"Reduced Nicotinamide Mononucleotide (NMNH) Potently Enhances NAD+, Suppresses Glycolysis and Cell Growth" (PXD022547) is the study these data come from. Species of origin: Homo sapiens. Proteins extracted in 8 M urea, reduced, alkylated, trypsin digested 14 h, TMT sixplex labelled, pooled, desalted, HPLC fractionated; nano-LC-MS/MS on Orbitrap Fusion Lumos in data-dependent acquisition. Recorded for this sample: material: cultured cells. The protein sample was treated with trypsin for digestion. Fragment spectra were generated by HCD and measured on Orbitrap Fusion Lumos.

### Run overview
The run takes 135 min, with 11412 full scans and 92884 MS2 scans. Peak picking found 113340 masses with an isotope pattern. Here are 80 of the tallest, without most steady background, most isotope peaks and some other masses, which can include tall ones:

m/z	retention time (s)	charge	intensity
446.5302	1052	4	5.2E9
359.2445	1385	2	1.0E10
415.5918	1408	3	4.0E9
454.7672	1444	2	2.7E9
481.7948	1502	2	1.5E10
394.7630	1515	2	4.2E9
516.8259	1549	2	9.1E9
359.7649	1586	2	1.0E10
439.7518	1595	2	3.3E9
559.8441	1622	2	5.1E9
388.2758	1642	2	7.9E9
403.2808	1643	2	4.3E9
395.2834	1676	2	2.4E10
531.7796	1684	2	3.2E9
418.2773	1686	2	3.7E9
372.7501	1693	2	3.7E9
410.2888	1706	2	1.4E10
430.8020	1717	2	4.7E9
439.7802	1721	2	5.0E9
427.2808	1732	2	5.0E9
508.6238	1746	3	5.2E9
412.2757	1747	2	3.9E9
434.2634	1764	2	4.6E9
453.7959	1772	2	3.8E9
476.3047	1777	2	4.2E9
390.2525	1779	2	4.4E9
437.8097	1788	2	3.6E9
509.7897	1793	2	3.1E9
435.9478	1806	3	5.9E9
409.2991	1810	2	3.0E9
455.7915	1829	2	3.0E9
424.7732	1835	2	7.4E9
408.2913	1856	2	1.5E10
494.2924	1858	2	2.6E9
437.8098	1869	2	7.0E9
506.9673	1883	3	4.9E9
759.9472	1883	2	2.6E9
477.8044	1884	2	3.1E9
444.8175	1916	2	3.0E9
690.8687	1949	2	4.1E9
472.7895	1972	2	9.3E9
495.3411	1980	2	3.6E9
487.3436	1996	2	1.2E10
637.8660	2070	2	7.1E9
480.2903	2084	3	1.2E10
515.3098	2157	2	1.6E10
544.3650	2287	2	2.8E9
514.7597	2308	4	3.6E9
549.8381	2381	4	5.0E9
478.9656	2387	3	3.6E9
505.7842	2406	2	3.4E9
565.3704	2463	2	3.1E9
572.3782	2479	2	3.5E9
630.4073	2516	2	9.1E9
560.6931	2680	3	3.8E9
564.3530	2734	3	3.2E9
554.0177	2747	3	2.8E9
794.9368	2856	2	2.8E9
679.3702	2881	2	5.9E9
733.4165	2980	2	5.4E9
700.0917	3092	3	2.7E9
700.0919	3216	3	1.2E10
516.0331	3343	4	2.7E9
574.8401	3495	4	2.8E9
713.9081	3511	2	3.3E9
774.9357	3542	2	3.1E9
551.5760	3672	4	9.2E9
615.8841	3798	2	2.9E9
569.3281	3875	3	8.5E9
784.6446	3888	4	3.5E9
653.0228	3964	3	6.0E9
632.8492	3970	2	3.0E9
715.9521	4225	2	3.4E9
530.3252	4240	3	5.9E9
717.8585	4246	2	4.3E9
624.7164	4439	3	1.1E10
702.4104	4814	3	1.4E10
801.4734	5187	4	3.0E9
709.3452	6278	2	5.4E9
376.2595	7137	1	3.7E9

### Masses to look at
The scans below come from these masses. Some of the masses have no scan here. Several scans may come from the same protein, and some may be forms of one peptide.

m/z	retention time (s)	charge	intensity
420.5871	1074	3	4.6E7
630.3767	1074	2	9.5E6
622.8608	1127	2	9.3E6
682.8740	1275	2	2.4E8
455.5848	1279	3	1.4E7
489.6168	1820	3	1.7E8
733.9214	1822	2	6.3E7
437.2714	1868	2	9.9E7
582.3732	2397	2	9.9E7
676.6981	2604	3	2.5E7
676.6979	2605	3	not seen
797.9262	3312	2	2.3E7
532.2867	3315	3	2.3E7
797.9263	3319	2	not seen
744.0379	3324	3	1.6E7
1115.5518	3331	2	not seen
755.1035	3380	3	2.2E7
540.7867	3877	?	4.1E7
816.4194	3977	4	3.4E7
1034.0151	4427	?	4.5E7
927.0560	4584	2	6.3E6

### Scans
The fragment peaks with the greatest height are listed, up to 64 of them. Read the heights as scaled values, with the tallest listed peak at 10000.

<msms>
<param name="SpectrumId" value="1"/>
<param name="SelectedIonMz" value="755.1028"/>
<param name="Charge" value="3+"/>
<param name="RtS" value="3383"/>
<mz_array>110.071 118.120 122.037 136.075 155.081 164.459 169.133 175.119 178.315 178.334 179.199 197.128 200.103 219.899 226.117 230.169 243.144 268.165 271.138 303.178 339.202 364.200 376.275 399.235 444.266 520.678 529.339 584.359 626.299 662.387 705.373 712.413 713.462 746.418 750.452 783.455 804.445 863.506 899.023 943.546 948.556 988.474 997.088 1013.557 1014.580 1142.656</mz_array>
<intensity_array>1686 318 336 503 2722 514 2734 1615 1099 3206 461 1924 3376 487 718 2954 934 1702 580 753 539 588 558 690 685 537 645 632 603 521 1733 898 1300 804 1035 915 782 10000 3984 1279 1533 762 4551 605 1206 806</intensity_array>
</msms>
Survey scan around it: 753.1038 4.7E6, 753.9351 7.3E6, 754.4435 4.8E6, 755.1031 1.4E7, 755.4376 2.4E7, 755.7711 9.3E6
Proposed sequence: AGAAPVAPEK(+229.16)QATELALLQR
Probability correct: 99%
Protein: Rho guanine nucleotide exchange factor 2 (ARHGEF2, Q92974)
Peak assignments: 863.506 y13++, 997.088 y16++, 899.023 y14++, 200.103 b3+, 230.169 intact tag, 169.133 PV-CO internal, 197.128 PV internal, 268.165 APV internal, 175.119 y1+, 948.556 y15++, 713.462 y6+, 943.546 y8+, 1014.580 y9+, 750.452 y11++, 243.144 a4+, 783.455 PEK(+229.16)QA internal, 712.413 y18+++, 1142.656 y10+, 303.178 y2+, 399.235 y3-NH3+, 529.339 y4+, 584.359 PEK(+229.16) internal, 271.138 b4+, 339.202 AAPV internal

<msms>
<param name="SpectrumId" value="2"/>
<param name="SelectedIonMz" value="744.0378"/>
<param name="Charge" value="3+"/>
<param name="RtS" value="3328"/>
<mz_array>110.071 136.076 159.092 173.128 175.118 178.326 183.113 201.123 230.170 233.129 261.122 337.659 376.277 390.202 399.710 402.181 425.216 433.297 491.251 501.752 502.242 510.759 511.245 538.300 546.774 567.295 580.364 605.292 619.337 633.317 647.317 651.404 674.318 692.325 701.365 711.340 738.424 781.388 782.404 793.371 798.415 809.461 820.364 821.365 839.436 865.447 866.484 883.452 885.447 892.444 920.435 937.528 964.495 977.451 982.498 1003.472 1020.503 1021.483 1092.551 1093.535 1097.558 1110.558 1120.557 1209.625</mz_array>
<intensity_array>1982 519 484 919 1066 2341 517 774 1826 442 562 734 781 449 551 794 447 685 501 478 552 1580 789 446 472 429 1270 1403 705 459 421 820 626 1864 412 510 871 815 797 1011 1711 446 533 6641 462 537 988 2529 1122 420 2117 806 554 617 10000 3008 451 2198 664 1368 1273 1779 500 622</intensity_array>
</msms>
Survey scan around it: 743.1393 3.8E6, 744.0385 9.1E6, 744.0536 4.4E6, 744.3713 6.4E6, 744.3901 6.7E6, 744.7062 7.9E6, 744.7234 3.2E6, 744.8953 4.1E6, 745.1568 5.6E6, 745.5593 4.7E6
Proposed sequence: (+229.16)-C(+57.02)TNSEVTVQPSPYLSYR
Probability correct: 99%
Protein: Translation initiation factor eIF2 assembly protein (CDC123, O75794)
Peak assignments: 982.498 y8+, 821.365 b5+, 1003.472 b7-H2O+, 1021.483 b7+, 920.435 b6+, 692.325 b4+, 230.170 intact tag, 1110.558 y9+, 798.415 y6+, 605.292 b3+, 1093.535 y9-NH3+, 885.447 y7+, 175.118 y1+, 793.371 a5+, 173.128 VT-CO internal, 781.388 y6-NH3+, 201.123 VT internal, 1092.551 y9-H2O+, 674.318 b4-H2O+, 1209.625 y10+, 261.122 PY internal, 964.495 y8-H2O+, 399.710 y6++, 136.076 imm(Y), 183.113 VT-H2O internal, 491.251 b2+, 1120.557 b8+, 546.774 y9-H2O++, 390.202 b1+, 425.216 y3+, 538.300 y4+, 233.129 PY-CO internal, 892.444 a6+, 701.365 y5+
Probable co-eluting peptide: (+229.16)-QFNYTHIC(+57.02)AGASAFGK(+229.16)/3 at m/z 744.05, with 376.277 y1+, 433.297 y2+, 580.364 y3+, 619.337 b3+, 651.404 y4+, 782.404 b4+, 883.452 b5+, 937.528 y8+, 1097.558 y9+

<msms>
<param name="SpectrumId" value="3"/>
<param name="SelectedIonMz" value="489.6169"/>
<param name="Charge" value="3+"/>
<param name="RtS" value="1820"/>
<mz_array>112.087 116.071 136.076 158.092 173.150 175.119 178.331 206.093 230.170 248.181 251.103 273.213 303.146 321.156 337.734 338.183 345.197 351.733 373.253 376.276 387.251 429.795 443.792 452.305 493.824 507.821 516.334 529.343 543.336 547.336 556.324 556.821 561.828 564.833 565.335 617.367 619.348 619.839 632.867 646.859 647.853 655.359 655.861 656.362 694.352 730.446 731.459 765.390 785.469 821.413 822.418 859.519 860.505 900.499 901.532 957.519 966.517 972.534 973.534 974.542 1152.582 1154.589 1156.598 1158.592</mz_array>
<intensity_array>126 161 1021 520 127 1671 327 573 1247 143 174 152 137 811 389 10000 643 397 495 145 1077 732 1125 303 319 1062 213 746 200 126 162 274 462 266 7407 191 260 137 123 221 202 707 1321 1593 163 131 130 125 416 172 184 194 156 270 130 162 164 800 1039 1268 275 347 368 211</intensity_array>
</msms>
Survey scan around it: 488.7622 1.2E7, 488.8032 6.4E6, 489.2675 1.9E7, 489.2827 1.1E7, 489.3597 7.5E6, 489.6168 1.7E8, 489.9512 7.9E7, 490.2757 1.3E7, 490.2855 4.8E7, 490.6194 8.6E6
Proposed sequence: (+229.16)-DK(+229.16)ALQDYR
Probability correct: 99%
Protein: 26S proteasome regulatory subunit 10B (PSMC6, P62333)
Peak assignments: 338.183 y2+, 565.335 b6++, 175.119 y1+, 230.170 intact tag, 443.792 b4++, 387.251 b3++, 507.821 b5++, 136.076 imm(Y), 321.156 y2-NH3+, 345.197 b1+, 158.092 y1-NH3+, 561.828 y7++, 351.733 b2++, 556.821 b6-NH3++, 694.352 y5+, 556.324 b6-H2O++, 112.087 imm(R-NH3), 765.390 y6+

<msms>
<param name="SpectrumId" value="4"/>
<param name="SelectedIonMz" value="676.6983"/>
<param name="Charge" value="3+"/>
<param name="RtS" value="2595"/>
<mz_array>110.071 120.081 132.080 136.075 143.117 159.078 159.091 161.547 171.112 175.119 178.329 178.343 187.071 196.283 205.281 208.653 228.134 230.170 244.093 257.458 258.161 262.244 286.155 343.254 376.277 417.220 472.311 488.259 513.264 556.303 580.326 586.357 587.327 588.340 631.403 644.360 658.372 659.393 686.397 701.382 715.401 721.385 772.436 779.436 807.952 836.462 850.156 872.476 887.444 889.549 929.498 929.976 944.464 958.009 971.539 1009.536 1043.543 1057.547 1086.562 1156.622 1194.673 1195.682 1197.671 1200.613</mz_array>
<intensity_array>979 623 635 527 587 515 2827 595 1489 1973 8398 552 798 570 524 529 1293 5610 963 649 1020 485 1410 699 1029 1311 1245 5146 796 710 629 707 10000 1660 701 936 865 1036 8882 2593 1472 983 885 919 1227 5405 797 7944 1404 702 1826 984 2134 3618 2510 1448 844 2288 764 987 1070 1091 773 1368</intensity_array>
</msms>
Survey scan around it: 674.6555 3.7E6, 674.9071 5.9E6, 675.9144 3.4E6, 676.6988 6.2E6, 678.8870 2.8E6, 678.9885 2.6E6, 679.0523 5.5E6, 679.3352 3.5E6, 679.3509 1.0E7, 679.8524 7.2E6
Proposed sequence: LGGEGGK(+229.16)GGDVWVVAQNR
Probability correct: 99%
Protein: GTP-binding protein 10 (GTPBP10, A4D1E9)
Peak assignments: 587.327 y5+, 686.397 y6+, 872.476 y7+, 230.170 intact tag, 836.462 y14++, 488.259 y4+, 958.009 y17++, 159.091 imm(W), 971.539 y8+, 1057.547 b10+, 175.119 y1+, 929.498 y16++, 171.112 b2+, 286.155 VW internal, 1200.613 y11+, 417.220 y3+, 228.134 b3+, 472.311 GGK(+229.16) internal, 807.952 y13++, 258.161 VW-CO internal, 1156.622 b11+, 721.385 b13++, 244.093 GGE internal, 779.436 y12++, 187.071 GE internal, 1086.562 y9+, 143.117 a2+, 159.078 GE-CO internal

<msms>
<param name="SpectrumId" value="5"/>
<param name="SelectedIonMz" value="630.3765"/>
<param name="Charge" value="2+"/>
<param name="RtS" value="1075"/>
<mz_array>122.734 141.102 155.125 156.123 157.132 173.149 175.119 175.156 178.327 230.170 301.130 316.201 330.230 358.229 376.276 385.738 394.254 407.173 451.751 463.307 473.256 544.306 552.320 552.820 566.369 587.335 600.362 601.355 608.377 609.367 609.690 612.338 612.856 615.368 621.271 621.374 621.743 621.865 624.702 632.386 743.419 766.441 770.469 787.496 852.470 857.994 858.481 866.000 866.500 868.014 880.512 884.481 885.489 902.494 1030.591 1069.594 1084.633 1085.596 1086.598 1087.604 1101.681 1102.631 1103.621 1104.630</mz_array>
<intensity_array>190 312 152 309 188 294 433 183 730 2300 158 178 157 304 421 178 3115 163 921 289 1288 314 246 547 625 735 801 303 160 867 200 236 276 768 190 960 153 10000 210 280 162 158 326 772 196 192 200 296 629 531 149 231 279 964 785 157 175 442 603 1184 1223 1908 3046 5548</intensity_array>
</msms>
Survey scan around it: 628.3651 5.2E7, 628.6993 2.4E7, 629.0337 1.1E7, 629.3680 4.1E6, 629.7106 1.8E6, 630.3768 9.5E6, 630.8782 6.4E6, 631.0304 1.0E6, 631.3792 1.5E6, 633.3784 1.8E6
Proposed sequence: (+229.16)-QDRPASK(+229.16)
Probability correct: 90%
Protein: DDB1- and CUL4-associated factor 8 (DCAF8, Q5TAQ9) (or a close relative)
Peak assignments: 621.865 precursor-NH3++, 394.254 y5++, 230.170 intact tag, 473.256 b2+, 621.374 precursor-H2O++, 787.496 y5+, 376.276 y1+, 770.469 y5-NH3+, 358.229 b1+, 463.307 y2+, 884.481 b6+, 316.201 y4++, 385.738 y5-NH3++, 330.230 a1+

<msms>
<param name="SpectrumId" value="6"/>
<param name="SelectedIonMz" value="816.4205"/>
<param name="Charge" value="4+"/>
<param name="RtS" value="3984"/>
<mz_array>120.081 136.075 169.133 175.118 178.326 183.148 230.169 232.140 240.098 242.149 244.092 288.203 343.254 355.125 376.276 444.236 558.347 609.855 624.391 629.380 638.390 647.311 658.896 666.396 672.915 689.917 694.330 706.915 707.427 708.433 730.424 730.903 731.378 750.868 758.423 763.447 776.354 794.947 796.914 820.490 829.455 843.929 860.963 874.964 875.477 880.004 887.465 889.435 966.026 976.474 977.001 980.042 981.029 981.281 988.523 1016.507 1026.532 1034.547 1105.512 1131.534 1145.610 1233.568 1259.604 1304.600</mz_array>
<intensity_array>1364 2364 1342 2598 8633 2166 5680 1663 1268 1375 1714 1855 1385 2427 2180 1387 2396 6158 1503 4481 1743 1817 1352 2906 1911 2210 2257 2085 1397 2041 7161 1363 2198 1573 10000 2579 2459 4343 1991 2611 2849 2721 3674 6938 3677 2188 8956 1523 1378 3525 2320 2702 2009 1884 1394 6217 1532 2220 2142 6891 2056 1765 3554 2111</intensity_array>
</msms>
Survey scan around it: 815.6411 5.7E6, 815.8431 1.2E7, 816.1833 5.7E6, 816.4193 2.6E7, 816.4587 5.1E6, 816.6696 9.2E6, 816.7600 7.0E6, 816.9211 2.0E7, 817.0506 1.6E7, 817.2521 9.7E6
Proposed sequence: (+229.16)-APLRPEVPEIQEC(+57.02)PIAQESLESQEQR
Probability correct: 99%
Protein: Gem-associated protein 7 (GEMIN7, Q9H840)
Peak assignments: 730.424 b11++, 874.964 b13++, 609.855 b9++, 230.169 intact tag, 794.947 b12++, 976.474 y8+, 666.396 b10++, 980.042 b15++, 175.118 y1+, 776.354 y6+, 1105.512 y9+, 1304.600 y11+, 647.311 y5+, 1233.568 y10+, 889.435 y7+

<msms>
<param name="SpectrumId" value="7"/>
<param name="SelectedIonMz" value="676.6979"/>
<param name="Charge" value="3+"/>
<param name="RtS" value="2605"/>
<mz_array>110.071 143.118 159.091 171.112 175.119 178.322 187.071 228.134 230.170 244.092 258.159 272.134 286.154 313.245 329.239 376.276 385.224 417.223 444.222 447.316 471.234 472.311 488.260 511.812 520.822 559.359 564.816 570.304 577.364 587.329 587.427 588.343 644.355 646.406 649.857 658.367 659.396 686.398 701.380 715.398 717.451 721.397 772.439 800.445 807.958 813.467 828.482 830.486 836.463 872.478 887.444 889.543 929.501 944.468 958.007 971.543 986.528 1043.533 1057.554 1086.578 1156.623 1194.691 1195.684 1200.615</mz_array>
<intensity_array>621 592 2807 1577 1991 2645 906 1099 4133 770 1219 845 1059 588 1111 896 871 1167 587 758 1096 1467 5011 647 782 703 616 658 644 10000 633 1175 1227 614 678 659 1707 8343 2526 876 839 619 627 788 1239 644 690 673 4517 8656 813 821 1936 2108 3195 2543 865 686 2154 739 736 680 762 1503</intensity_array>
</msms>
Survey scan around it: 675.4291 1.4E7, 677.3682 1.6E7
The same precursor as scan 4 and at about the same time. Recurring here: that scan's y7+, y8+, y9+, y11+, y13++, y14++, y16++ and y17++.
Proposed sequence: LGGEGGK(+229.16)GGDVWVVAQNR
Probability correct: 99%
Protein: GTP-binding protein 10 (GTPBP10, A4D1E9)
Peak assignments: 587.329 y5+, 872.478 y7+, 686.398 y6+, 488.260 y4+, 836.463 y14++, 230.170 intact tag, 958.007 y17++, 159.091 imm(W), 971.543 y8+, 1057.554 b10+, 175.119 y1+, 929.501 y16++, 171.112 b2+, 1200.615 y11+, 472.311 GGK(+229.16) internal, 807.958 y13++, 258.159 VW-CO internal, 417.223 y3+, 228.134 b3+, 471.234 y4-NH3+, 286.154 VW internal, 187.071 GE internal, 385.224 VWV internal, 272.134 y2-NH3+, 244.092 GGE internal, 1086.578 y9+, 1156.623 b11+, 828.482 b7+, 570.304 y5-NH3+, 721.397 b13++, 143.118 a2+

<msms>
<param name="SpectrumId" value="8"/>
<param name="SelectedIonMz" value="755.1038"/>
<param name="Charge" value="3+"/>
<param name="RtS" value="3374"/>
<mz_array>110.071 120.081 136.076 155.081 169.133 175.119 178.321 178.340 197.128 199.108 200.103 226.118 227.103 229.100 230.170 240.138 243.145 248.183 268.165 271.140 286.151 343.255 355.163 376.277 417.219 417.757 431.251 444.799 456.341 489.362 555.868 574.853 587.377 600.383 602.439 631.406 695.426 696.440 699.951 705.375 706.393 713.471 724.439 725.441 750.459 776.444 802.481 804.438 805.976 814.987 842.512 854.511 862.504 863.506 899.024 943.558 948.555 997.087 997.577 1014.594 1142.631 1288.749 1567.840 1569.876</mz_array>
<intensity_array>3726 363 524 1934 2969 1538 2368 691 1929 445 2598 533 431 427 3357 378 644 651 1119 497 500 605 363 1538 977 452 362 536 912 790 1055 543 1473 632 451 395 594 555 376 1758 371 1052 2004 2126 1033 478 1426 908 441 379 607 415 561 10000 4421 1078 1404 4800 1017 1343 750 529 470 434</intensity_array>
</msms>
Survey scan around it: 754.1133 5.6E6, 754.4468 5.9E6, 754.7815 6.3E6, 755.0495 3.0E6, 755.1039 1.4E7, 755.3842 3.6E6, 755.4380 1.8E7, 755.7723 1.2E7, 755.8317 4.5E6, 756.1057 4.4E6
The same precursor as scan 1 and at about the same time. Recurring here: that scan's y6+, y8+, y9+, y11++, y13++, y14++, y15++ and y16++.
Proposed sequence: AGAAPVAPEK(+229.16)QATELALLQR
Probability correct: 99%
Protein: Rho guanine nucleotide exchange factor 2 (ARHGEF2, Q92974)
Peak assignments: 863.506 y13++, 997.087 y16++, 899.024 y14++, 230.170 intact tag, 169.133 PV-CO internal, 200.103 b3+, 197.128 PV internal, 175.119 y1+, 948.555 y15++, 1014.594 y9+, 268.165 APV internal, 943.558 y8+, 713.471 y6+, 750.459 y11++, 997.577 y9-NH3+, 243.145 a4+, 600.383 y5+, 842.512 y7+, 696.440 y6-NH3+, 286.151 y2-NH3+, 271.140 b4+, 199.108 PE-CO internal, 805.976 y12-H2O++, 227.103 PE internal, 814.987 y12++

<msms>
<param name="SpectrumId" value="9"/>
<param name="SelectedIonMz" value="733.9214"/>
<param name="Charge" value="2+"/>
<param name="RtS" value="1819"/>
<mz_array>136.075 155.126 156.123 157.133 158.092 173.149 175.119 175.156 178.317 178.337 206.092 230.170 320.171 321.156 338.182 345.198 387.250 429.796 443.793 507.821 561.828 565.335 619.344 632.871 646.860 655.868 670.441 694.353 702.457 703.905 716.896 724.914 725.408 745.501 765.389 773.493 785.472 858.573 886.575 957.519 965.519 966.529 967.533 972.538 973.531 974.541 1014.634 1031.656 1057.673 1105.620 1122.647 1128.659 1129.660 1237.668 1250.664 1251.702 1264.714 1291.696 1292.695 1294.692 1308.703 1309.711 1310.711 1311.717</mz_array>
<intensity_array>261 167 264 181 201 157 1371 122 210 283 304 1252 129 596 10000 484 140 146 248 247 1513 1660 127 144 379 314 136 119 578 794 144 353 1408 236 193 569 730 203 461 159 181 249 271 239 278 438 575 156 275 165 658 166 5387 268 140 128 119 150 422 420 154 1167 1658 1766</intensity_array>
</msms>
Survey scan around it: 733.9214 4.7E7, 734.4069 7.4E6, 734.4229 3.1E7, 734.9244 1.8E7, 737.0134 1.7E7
Same neutral mass as scan 3, in a different charge state and at about the same time. Recurring here: that scan's b4++, b5++, b6++, y1+, y2+, y5+, y6+ and y7++.
Proposed sequence: (+229.16)-DK(+229.16)ALQDYR
Probability correct: 99%
Protein: 26S proteasome regulatory subunit 10B (PSMC6, P62333)
Peak assignments: 338.182 y2+, 1129.660 b6+, 565.335 b6++, 561.828 y7++, 725.408 precursor-NH3++, 175.119 y1+, 230.170 intact tag, 1122.647 y7+, 321.156 y2-NH3+, 702.457 b2+, 1014.634 b5+, 773.493 b3+, 345.198 b1+, 886.575 b4+, 724.914 precursor-H2O++, 136.075 imm(Y), 443.793 b4++, 507.821 b5++, 745.501 a3+, 158.092 y1-NH3+, 765.389 y6+, 1105.620 y7-NH3+, 670.441 K(+229.16)ALQ internal, 320.171 y2-H2O+, 694.353 y5+

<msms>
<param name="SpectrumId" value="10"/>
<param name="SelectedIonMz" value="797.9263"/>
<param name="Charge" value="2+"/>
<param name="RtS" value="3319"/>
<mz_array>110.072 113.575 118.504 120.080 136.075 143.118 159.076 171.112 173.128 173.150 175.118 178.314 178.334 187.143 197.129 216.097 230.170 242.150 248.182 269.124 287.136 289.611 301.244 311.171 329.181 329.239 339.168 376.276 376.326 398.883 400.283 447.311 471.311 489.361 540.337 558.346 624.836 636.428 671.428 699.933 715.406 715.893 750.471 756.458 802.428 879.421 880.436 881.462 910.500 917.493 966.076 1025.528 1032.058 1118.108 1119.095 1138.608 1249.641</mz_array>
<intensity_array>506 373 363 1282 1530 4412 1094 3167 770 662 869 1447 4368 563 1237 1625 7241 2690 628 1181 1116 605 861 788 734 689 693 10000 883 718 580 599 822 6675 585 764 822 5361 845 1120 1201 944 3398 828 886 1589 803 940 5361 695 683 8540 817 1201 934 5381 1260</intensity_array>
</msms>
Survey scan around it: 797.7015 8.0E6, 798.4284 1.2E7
Proposed sequence: AVASQLDC(+57.02)NFLK(+229.16)
Probability correct: 99%
Protein: 26S proteasome regulatory subunit 10B (PSMC6, P62333)
Peak assignments: 376.276 y1+, 1025.528 y6+, 230.170 intact tag, 489.361 y2+, 1138.608 y7+, 636.428 y3+, 910.500 y5+, 143.118 a2+, 750.471 y4+, 171.112 b2+, 242.150 b3+, 216.097 SQ internal, 120.080 imm(F), 1249.641 y8-NH3+, 269.124 ASQ-H2O internal, 287.136 ASQ internal, 159.076 AS internal, 624.836 y8-H2O++, 311.171 b4-H2O+, 329.181 b4+

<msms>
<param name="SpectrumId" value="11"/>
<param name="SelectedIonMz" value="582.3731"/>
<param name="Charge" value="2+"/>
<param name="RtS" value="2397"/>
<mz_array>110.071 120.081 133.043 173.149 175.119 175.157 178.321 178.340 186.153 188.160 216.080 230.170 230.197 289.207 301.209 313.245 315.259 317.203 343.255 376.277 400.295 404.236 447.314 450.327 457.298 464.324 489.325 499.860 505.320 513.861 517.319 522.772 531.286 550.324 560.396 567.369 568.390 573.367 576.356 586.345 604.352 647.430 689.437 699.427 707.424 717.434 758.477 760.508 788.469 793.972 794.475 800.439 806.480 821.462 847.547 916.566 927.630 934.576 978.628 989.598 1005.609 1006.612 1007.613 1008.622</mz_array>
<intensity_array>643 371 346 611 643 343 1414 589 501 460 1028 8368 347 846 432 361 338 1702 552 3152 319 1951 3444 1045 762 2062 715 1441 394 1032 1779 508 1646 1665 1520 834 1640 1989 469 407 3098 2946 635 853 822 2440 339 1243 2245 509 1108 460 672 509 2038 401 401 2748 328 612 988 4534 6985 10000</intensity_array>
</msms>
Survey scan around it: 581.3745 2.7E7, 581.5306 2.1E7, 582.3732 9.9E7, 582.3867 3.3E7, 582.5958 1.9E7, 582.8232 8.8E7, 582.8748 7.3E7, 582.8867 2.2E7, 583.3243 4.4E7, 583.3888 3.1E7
Proposed sequence: (+229.16)-SSLSLAK(+229.16)
Probability correct: 99%
Protein: Rho guanine nucleotide exchange factor 2 (ARHGEF2, Q92974)
Peak assignments: 230.170 intact tag, 447.314 y2+, 376.277 y1+, 604.352 b4+, 647.430 y4+, 717.434 b5+, 788.469 b6+, 847.547 y6+, 573.367 precursor-H2O++, 404.236 b2+, 517.319 b3+, 317.203 b1+, 560.396 y3+, 760.508 y5+, 699.427 b5-H2O+, 289.207 a1+, 489.325 a3+, 689.437 a5+, 576.356 a4+, 586.345 b4-H2O+

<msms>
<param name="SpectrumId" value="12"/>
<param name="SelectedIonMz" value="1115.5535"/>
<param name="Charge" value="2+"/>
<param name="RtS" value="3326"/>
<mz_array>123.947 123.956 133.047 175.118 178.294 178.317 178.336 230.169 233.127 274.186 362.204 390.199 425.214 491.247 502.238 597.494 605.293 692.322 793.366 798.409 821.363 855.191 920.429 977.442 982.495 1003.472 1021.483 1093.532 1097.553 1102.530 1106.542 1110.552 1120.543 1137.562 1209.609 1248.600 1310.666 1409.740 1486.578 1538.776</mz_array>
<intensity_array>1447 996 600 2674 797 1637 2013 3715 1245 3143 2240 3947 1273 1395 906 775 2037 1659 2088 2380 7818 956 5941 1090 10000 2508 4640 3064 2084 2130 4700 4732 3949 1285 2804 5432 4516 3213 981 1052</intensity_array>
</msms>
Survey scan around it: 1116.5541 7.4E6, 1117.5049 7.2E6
The same neutral mass as scan 2, in a different charge state and at about the same time. The peaks in common include that scan's b7+, b8+, y1+, y3+, y6+, y8+, y9+ and y10+.
Proposed sequence: (+229.16)-C(+57.02)TNSEVTVQPSPYLSYR
Probability correct: 99%
Protein: Translation initiation factor eIF2 assembly protein (CDC123, O75794)
Peak assignments: 982.495 y8+, 821.363 b5+, 920.429 b6+, 1248.600 b9+, 1110.552 y9+, 1106.542 precursor-H2O++, 1021.483 b7+, 1310.666 y11+, 1120.543 b8+, 390.199 b1+, 230.169 intact tag, 1409.740 y12+, 1093.532 y9-NH3+, 1209.609 y10+, 175.118 y1+, 1003.472 b7-H2O+, 798.409 y6+, 362.204 a1+, 1102.530 b8-H2O+, 793.366 a5+, 605.293 b3+, 692.322 b4+, 491.247 b2+, 425.214 y3+, 1538.776 y13+

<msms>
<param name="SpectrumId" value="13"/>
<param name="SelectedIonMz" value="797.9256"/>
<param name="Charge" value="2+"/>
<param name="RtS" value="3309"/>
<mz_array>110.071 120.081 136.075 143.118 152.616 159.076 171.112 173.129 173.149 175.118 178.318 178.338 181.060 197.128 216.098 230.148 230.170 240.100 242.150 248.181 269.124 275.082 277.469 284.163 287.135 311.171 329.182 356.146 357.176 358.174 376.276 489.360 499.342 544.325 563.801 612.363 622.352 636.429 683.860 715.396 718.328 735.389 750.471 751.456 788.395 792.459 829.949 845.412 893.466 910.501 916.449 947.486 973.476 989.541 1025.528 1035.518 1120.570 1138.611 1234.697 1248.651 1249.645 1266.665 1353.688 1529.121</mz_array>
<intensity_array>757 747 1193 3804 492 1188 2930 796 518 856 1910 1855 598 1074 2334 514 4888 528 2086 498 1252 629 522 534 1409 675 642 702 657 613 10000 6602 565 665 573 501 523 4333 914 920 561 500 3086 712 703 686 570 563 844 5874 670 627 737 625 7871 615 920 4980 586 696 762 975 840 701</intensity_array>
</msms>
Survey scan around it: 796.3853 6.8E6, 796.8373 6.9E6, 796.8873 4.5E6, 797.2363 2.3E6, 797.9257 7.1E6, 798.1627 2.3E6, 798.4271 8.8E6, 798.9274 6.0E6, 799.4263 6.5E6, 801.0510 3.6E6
The same precursor as scan 10 and at about the same time. Shared peaks include that scan's b4+, y1+, y2+, y3+, y4+, y5+, y6+ and y7+.
Proposed sequence: AVASQLDC(+57.02)NFLK(+229.16)
Probability correct: 99%
Protein: 26S proteasome regulatory subunit 10B (PSMC6, P62333)
Peak assignments: 376.276 y1+, 1025.528 y6+, 489.360 y2+, 910.501 y5+, 1138.611 y7+, 230.170 intact tag, 636.429 y3+, 143.118 a2+, 750.471 y4+, 171.112 b2+, 216.098 SQ internal, 242.150 b3+, 287.135 ASQ internal, 269.124 ASQ-H2O internal, 159.076 AS internal, 1266.665 y8+, 1249.645 y8-NH3+, 120.081 imm(F), 1248.651 y8-H2O+, 311.171 b4-H2O+, 357.176 QLD internal, 329.182 b4+, 275.082 C(+57.02)N internal

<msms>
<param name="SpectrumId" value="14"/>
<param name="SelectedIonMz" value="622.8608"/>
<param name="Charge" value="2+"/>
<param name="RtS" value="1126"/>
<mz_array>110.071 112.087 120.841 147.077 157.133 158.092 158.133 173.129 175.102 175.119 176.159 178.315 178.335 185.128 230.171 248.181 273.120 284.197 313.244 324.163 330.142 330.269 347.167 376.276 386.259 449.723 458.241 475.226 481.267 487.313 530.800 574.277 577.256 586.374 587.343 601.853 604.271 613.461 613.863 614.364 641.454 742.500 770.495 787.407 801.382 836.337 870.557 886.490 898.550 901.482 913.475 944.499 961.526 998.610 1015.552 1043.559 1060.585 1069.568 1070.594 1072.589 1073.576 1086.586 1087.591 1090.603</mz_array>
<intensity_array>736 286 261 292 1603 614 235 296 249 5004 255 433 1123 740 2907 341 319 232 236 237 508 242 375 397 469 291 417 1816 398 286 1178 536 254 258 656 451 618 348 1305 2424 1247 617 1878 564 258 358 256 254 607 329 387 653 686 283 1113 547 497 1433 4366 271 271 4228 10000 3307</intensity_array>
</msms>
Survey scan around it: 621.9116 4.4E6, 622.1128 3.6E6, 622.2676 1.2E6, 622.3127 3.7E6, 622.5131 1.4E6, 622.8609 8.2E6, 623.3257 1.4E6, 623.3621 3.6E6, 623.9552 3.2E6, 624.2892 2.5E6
Proposed sequence: ALVK(+229.16)EQGDR
Probability correct: 99%
Protein: Coronin-1B (CORO1B, Q9BR76)
Peak assignments: 175.119 y1+, 230.171 intact tag, 770.495 b5+, 475.226 y4+, 157.133 a2+, 641.454 b4+, 530.800 y7++, 185.128 b2+, 961.526 y6+, 587.343 y8++, 944.499 y6-NH3+, 604.271 y5+, 742.500 a5+, 158.092 y1-NH3+, 898.550 b6+, 1043.559 y7-NH3+, 330.142 y3-NH3+, 1060.585 y7+, 481.267 y6++, 347.167 y3+, 613.461 a4+, 273.120 y2-NH3+, 112.087 imm(R-NH3), 586.374 VK(+229.16)E internal, 870.557 a6+, 284.197 b3+

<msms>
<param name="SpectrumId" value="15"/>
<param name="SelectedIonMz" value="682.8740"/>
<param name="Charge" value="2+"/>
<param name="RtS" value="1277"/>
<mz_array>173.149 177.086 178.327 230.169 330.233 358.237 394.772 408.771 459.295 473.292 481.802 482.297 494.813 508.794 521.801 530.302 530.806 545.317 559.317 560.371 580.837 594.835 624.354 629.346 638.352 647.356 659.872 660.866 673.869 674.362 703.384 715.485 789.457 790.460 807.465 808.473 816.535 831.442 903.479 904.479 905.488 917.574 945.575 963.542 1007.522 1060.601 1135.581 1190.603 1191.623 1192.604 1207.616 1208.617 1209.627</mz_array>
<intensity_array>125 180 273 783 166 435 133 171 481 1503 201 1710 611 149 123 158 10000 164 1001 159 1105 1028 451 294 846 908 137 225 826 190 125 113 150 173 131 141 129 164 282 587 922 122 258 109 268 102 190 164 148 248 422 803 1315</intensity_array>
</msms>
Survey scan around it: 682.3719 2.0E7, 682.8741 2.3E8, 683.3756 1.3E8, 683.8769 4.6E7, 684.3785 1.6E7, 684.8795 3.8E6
Proposed sequence: (+229.16)-QK(+229.16)TEN(+0.98)GASA
Probability correct: 99%
Protein: Parathymosin (PTMS, P20962)
Peak assignments: 530.806 b5++, 473.292 b4++, 594.835 b7++, 559.317 b6++, 638.352 b8++, 673.869 precursor-H2O++, 230.169 intact tag, 629.346 b8-H2O++, 1007.522 y8+, 945.575 b4+, 674.362 precursor-NH3++, 177.086 y2+, 330.233 a1+, 816.535 b3+, 703.384 K(+229.16)TEN(+0.98) internal, 521.801 b5-H2O++, 715.485 b2+, 1060.601 b5+

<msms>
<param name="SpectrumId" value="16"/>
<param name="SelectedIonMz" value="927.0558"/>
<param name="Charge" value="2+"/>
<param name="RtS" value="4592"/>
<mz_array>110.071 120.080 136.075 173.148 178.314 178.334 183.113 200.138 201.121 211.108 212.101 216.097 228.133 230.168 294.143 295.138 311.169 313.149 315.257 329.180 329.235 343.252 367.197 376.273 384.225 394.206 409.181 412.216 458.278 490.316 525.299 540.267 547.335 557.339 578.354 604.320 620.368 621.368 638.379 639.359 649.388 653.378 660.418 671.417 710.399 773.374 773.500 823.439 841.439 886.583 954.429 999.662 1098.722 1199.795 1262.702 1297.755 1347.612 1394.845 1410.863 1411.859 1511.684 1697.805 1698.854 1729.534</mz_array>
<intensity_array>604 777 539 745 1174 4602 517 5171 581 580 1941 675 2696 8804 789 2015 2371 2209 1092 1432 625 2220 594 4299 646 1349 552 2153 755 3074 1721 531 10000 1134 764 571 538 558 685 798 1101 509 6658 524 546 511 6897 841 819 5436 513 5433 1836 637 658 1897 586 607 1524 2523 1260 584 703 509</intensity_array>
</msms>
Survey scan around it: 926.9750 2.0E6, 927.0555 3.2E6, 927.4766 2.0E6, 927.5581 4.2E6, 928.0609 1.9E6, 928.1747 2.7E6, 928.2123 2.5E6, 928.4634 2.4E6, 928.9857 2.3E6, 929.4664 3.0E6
Proposed sequence: NLTNPNTVIILIGNK(+229.16)
Probability correct: 99%
Protein: Ras-related protein Rab-14 (RAB14, P61106)
Peak assignments: 547.335 y3+, 230.168 intact tag, 773.500 y5+, 660.418 y4+, 886.583 y6+, 999.662 y7+, 200.138 a2+, 376.273 y1+, 490.316 y2+, 228.133 b2+, 1411.859 y11+ 13C, 311.169 b3-H2O+, 313.149 TNP internal, 412.216 PNTV internal, 295.138 TNP-H2O internal, 212.101 NP internal, 1098.722 y8+, 525.299 PNTVI internal, 1410.863 y11+, 329.180 b3+, 638.379 PNTVII internal, 216.097 TN internal, 1199.795 y9+, 201.121 TV internal, 211.108 b2-NH3+, 540.267 b5+, 183.113 TV-H2O internal

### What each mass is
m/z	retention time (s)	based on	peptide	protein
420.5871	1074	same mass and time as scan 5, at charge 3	(+229.16)-QDRPASK(+229.16)	DCAF8 (or a close relative)
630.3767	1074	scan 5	(+229.16)-QDRPASK(+229.16)	DCAF8 (or a close relative)
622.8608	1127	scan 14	ALVK(+229.16)EQGDR	CORO1B
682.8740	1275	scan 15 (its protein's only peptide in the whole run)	(+229.16)-QK(+229.16)TEN(+0.98)GASA	PTMS (rests on one peptide)
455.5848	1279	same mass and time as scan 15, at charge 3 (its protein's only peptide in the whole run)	(+229.16)-QK(+229.16)TEN(+0.98)GASA	PTMS (rests on one peptide)
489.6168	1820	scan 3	(+229.16)-DK(+229.16)ALQDYR	PSMC6
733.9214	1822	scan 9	(+229.16)-DK(+229.16)ALQDYR	PSMC6
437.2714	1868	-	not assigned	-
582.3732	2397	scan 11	(+229.16)-SSLSLAK(+229.16)	ARHGEF2
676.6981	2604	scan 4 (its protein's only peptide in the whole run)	LGGEGGK(+229.16)GGDVWVVAQNR	GTPBP10 (rests on one peptide)
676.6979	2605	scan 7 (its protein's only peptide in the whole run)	LGGEGGK(+229.16)GGDVWVVAQNR	GTPBP10 (rests on one peptide)
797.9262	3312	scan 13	AVASQLDC(+57.02)NFLK(+229.16)	PSMC6
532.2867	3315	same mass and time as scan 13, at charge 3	AVASQLDC(+57.02)NFLK(+229.16)	PSMC6
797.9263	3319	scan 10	AVASQLDC(+57.02)NFLK(+229.16)	PSMC6
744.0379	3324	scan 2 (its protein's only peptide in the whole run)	(+229.16)-C(+57.02)TNSEVTVQPSPYLSYR	CDC123 (rests on one peptide)
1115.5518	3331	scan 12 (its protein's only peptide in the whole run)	(+229.16)-C(+57.02)TNSEVTVQPSPYLSYR	CDC123 (rests on one peptide)
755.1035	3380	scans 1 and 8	AGAAPVAPEK(+229.16)QATELALLQR	ARHGEF2
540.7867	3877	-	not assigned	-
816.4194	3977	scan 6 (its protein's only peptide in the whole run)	(+229.16)-APLRPEVPEIQEC(+57.02)PIAQESLESQEQR	GEMIN7 (rests on one peptide)
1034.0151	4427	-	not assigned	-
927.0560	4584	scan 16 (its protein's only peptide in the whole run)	NLTNPNTVIILIGNK(+229.16)	RAB14 (rests on one peptide)

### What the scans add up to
- Scans 1, 8 and 11: 2 peptides of Rho guanine nucleotide exchange factor 2 (ARHGEF2, Q92974). These scans cover residues 142-148 and 790-809 of its 986 residues.
- Scans 3, 9, 10 and 13: 2 peptides of 26S proteasome regulatory subunit 10B (PSMC6, P62333). These scans cover residues 6-13 and 186-197 of its 389 residues.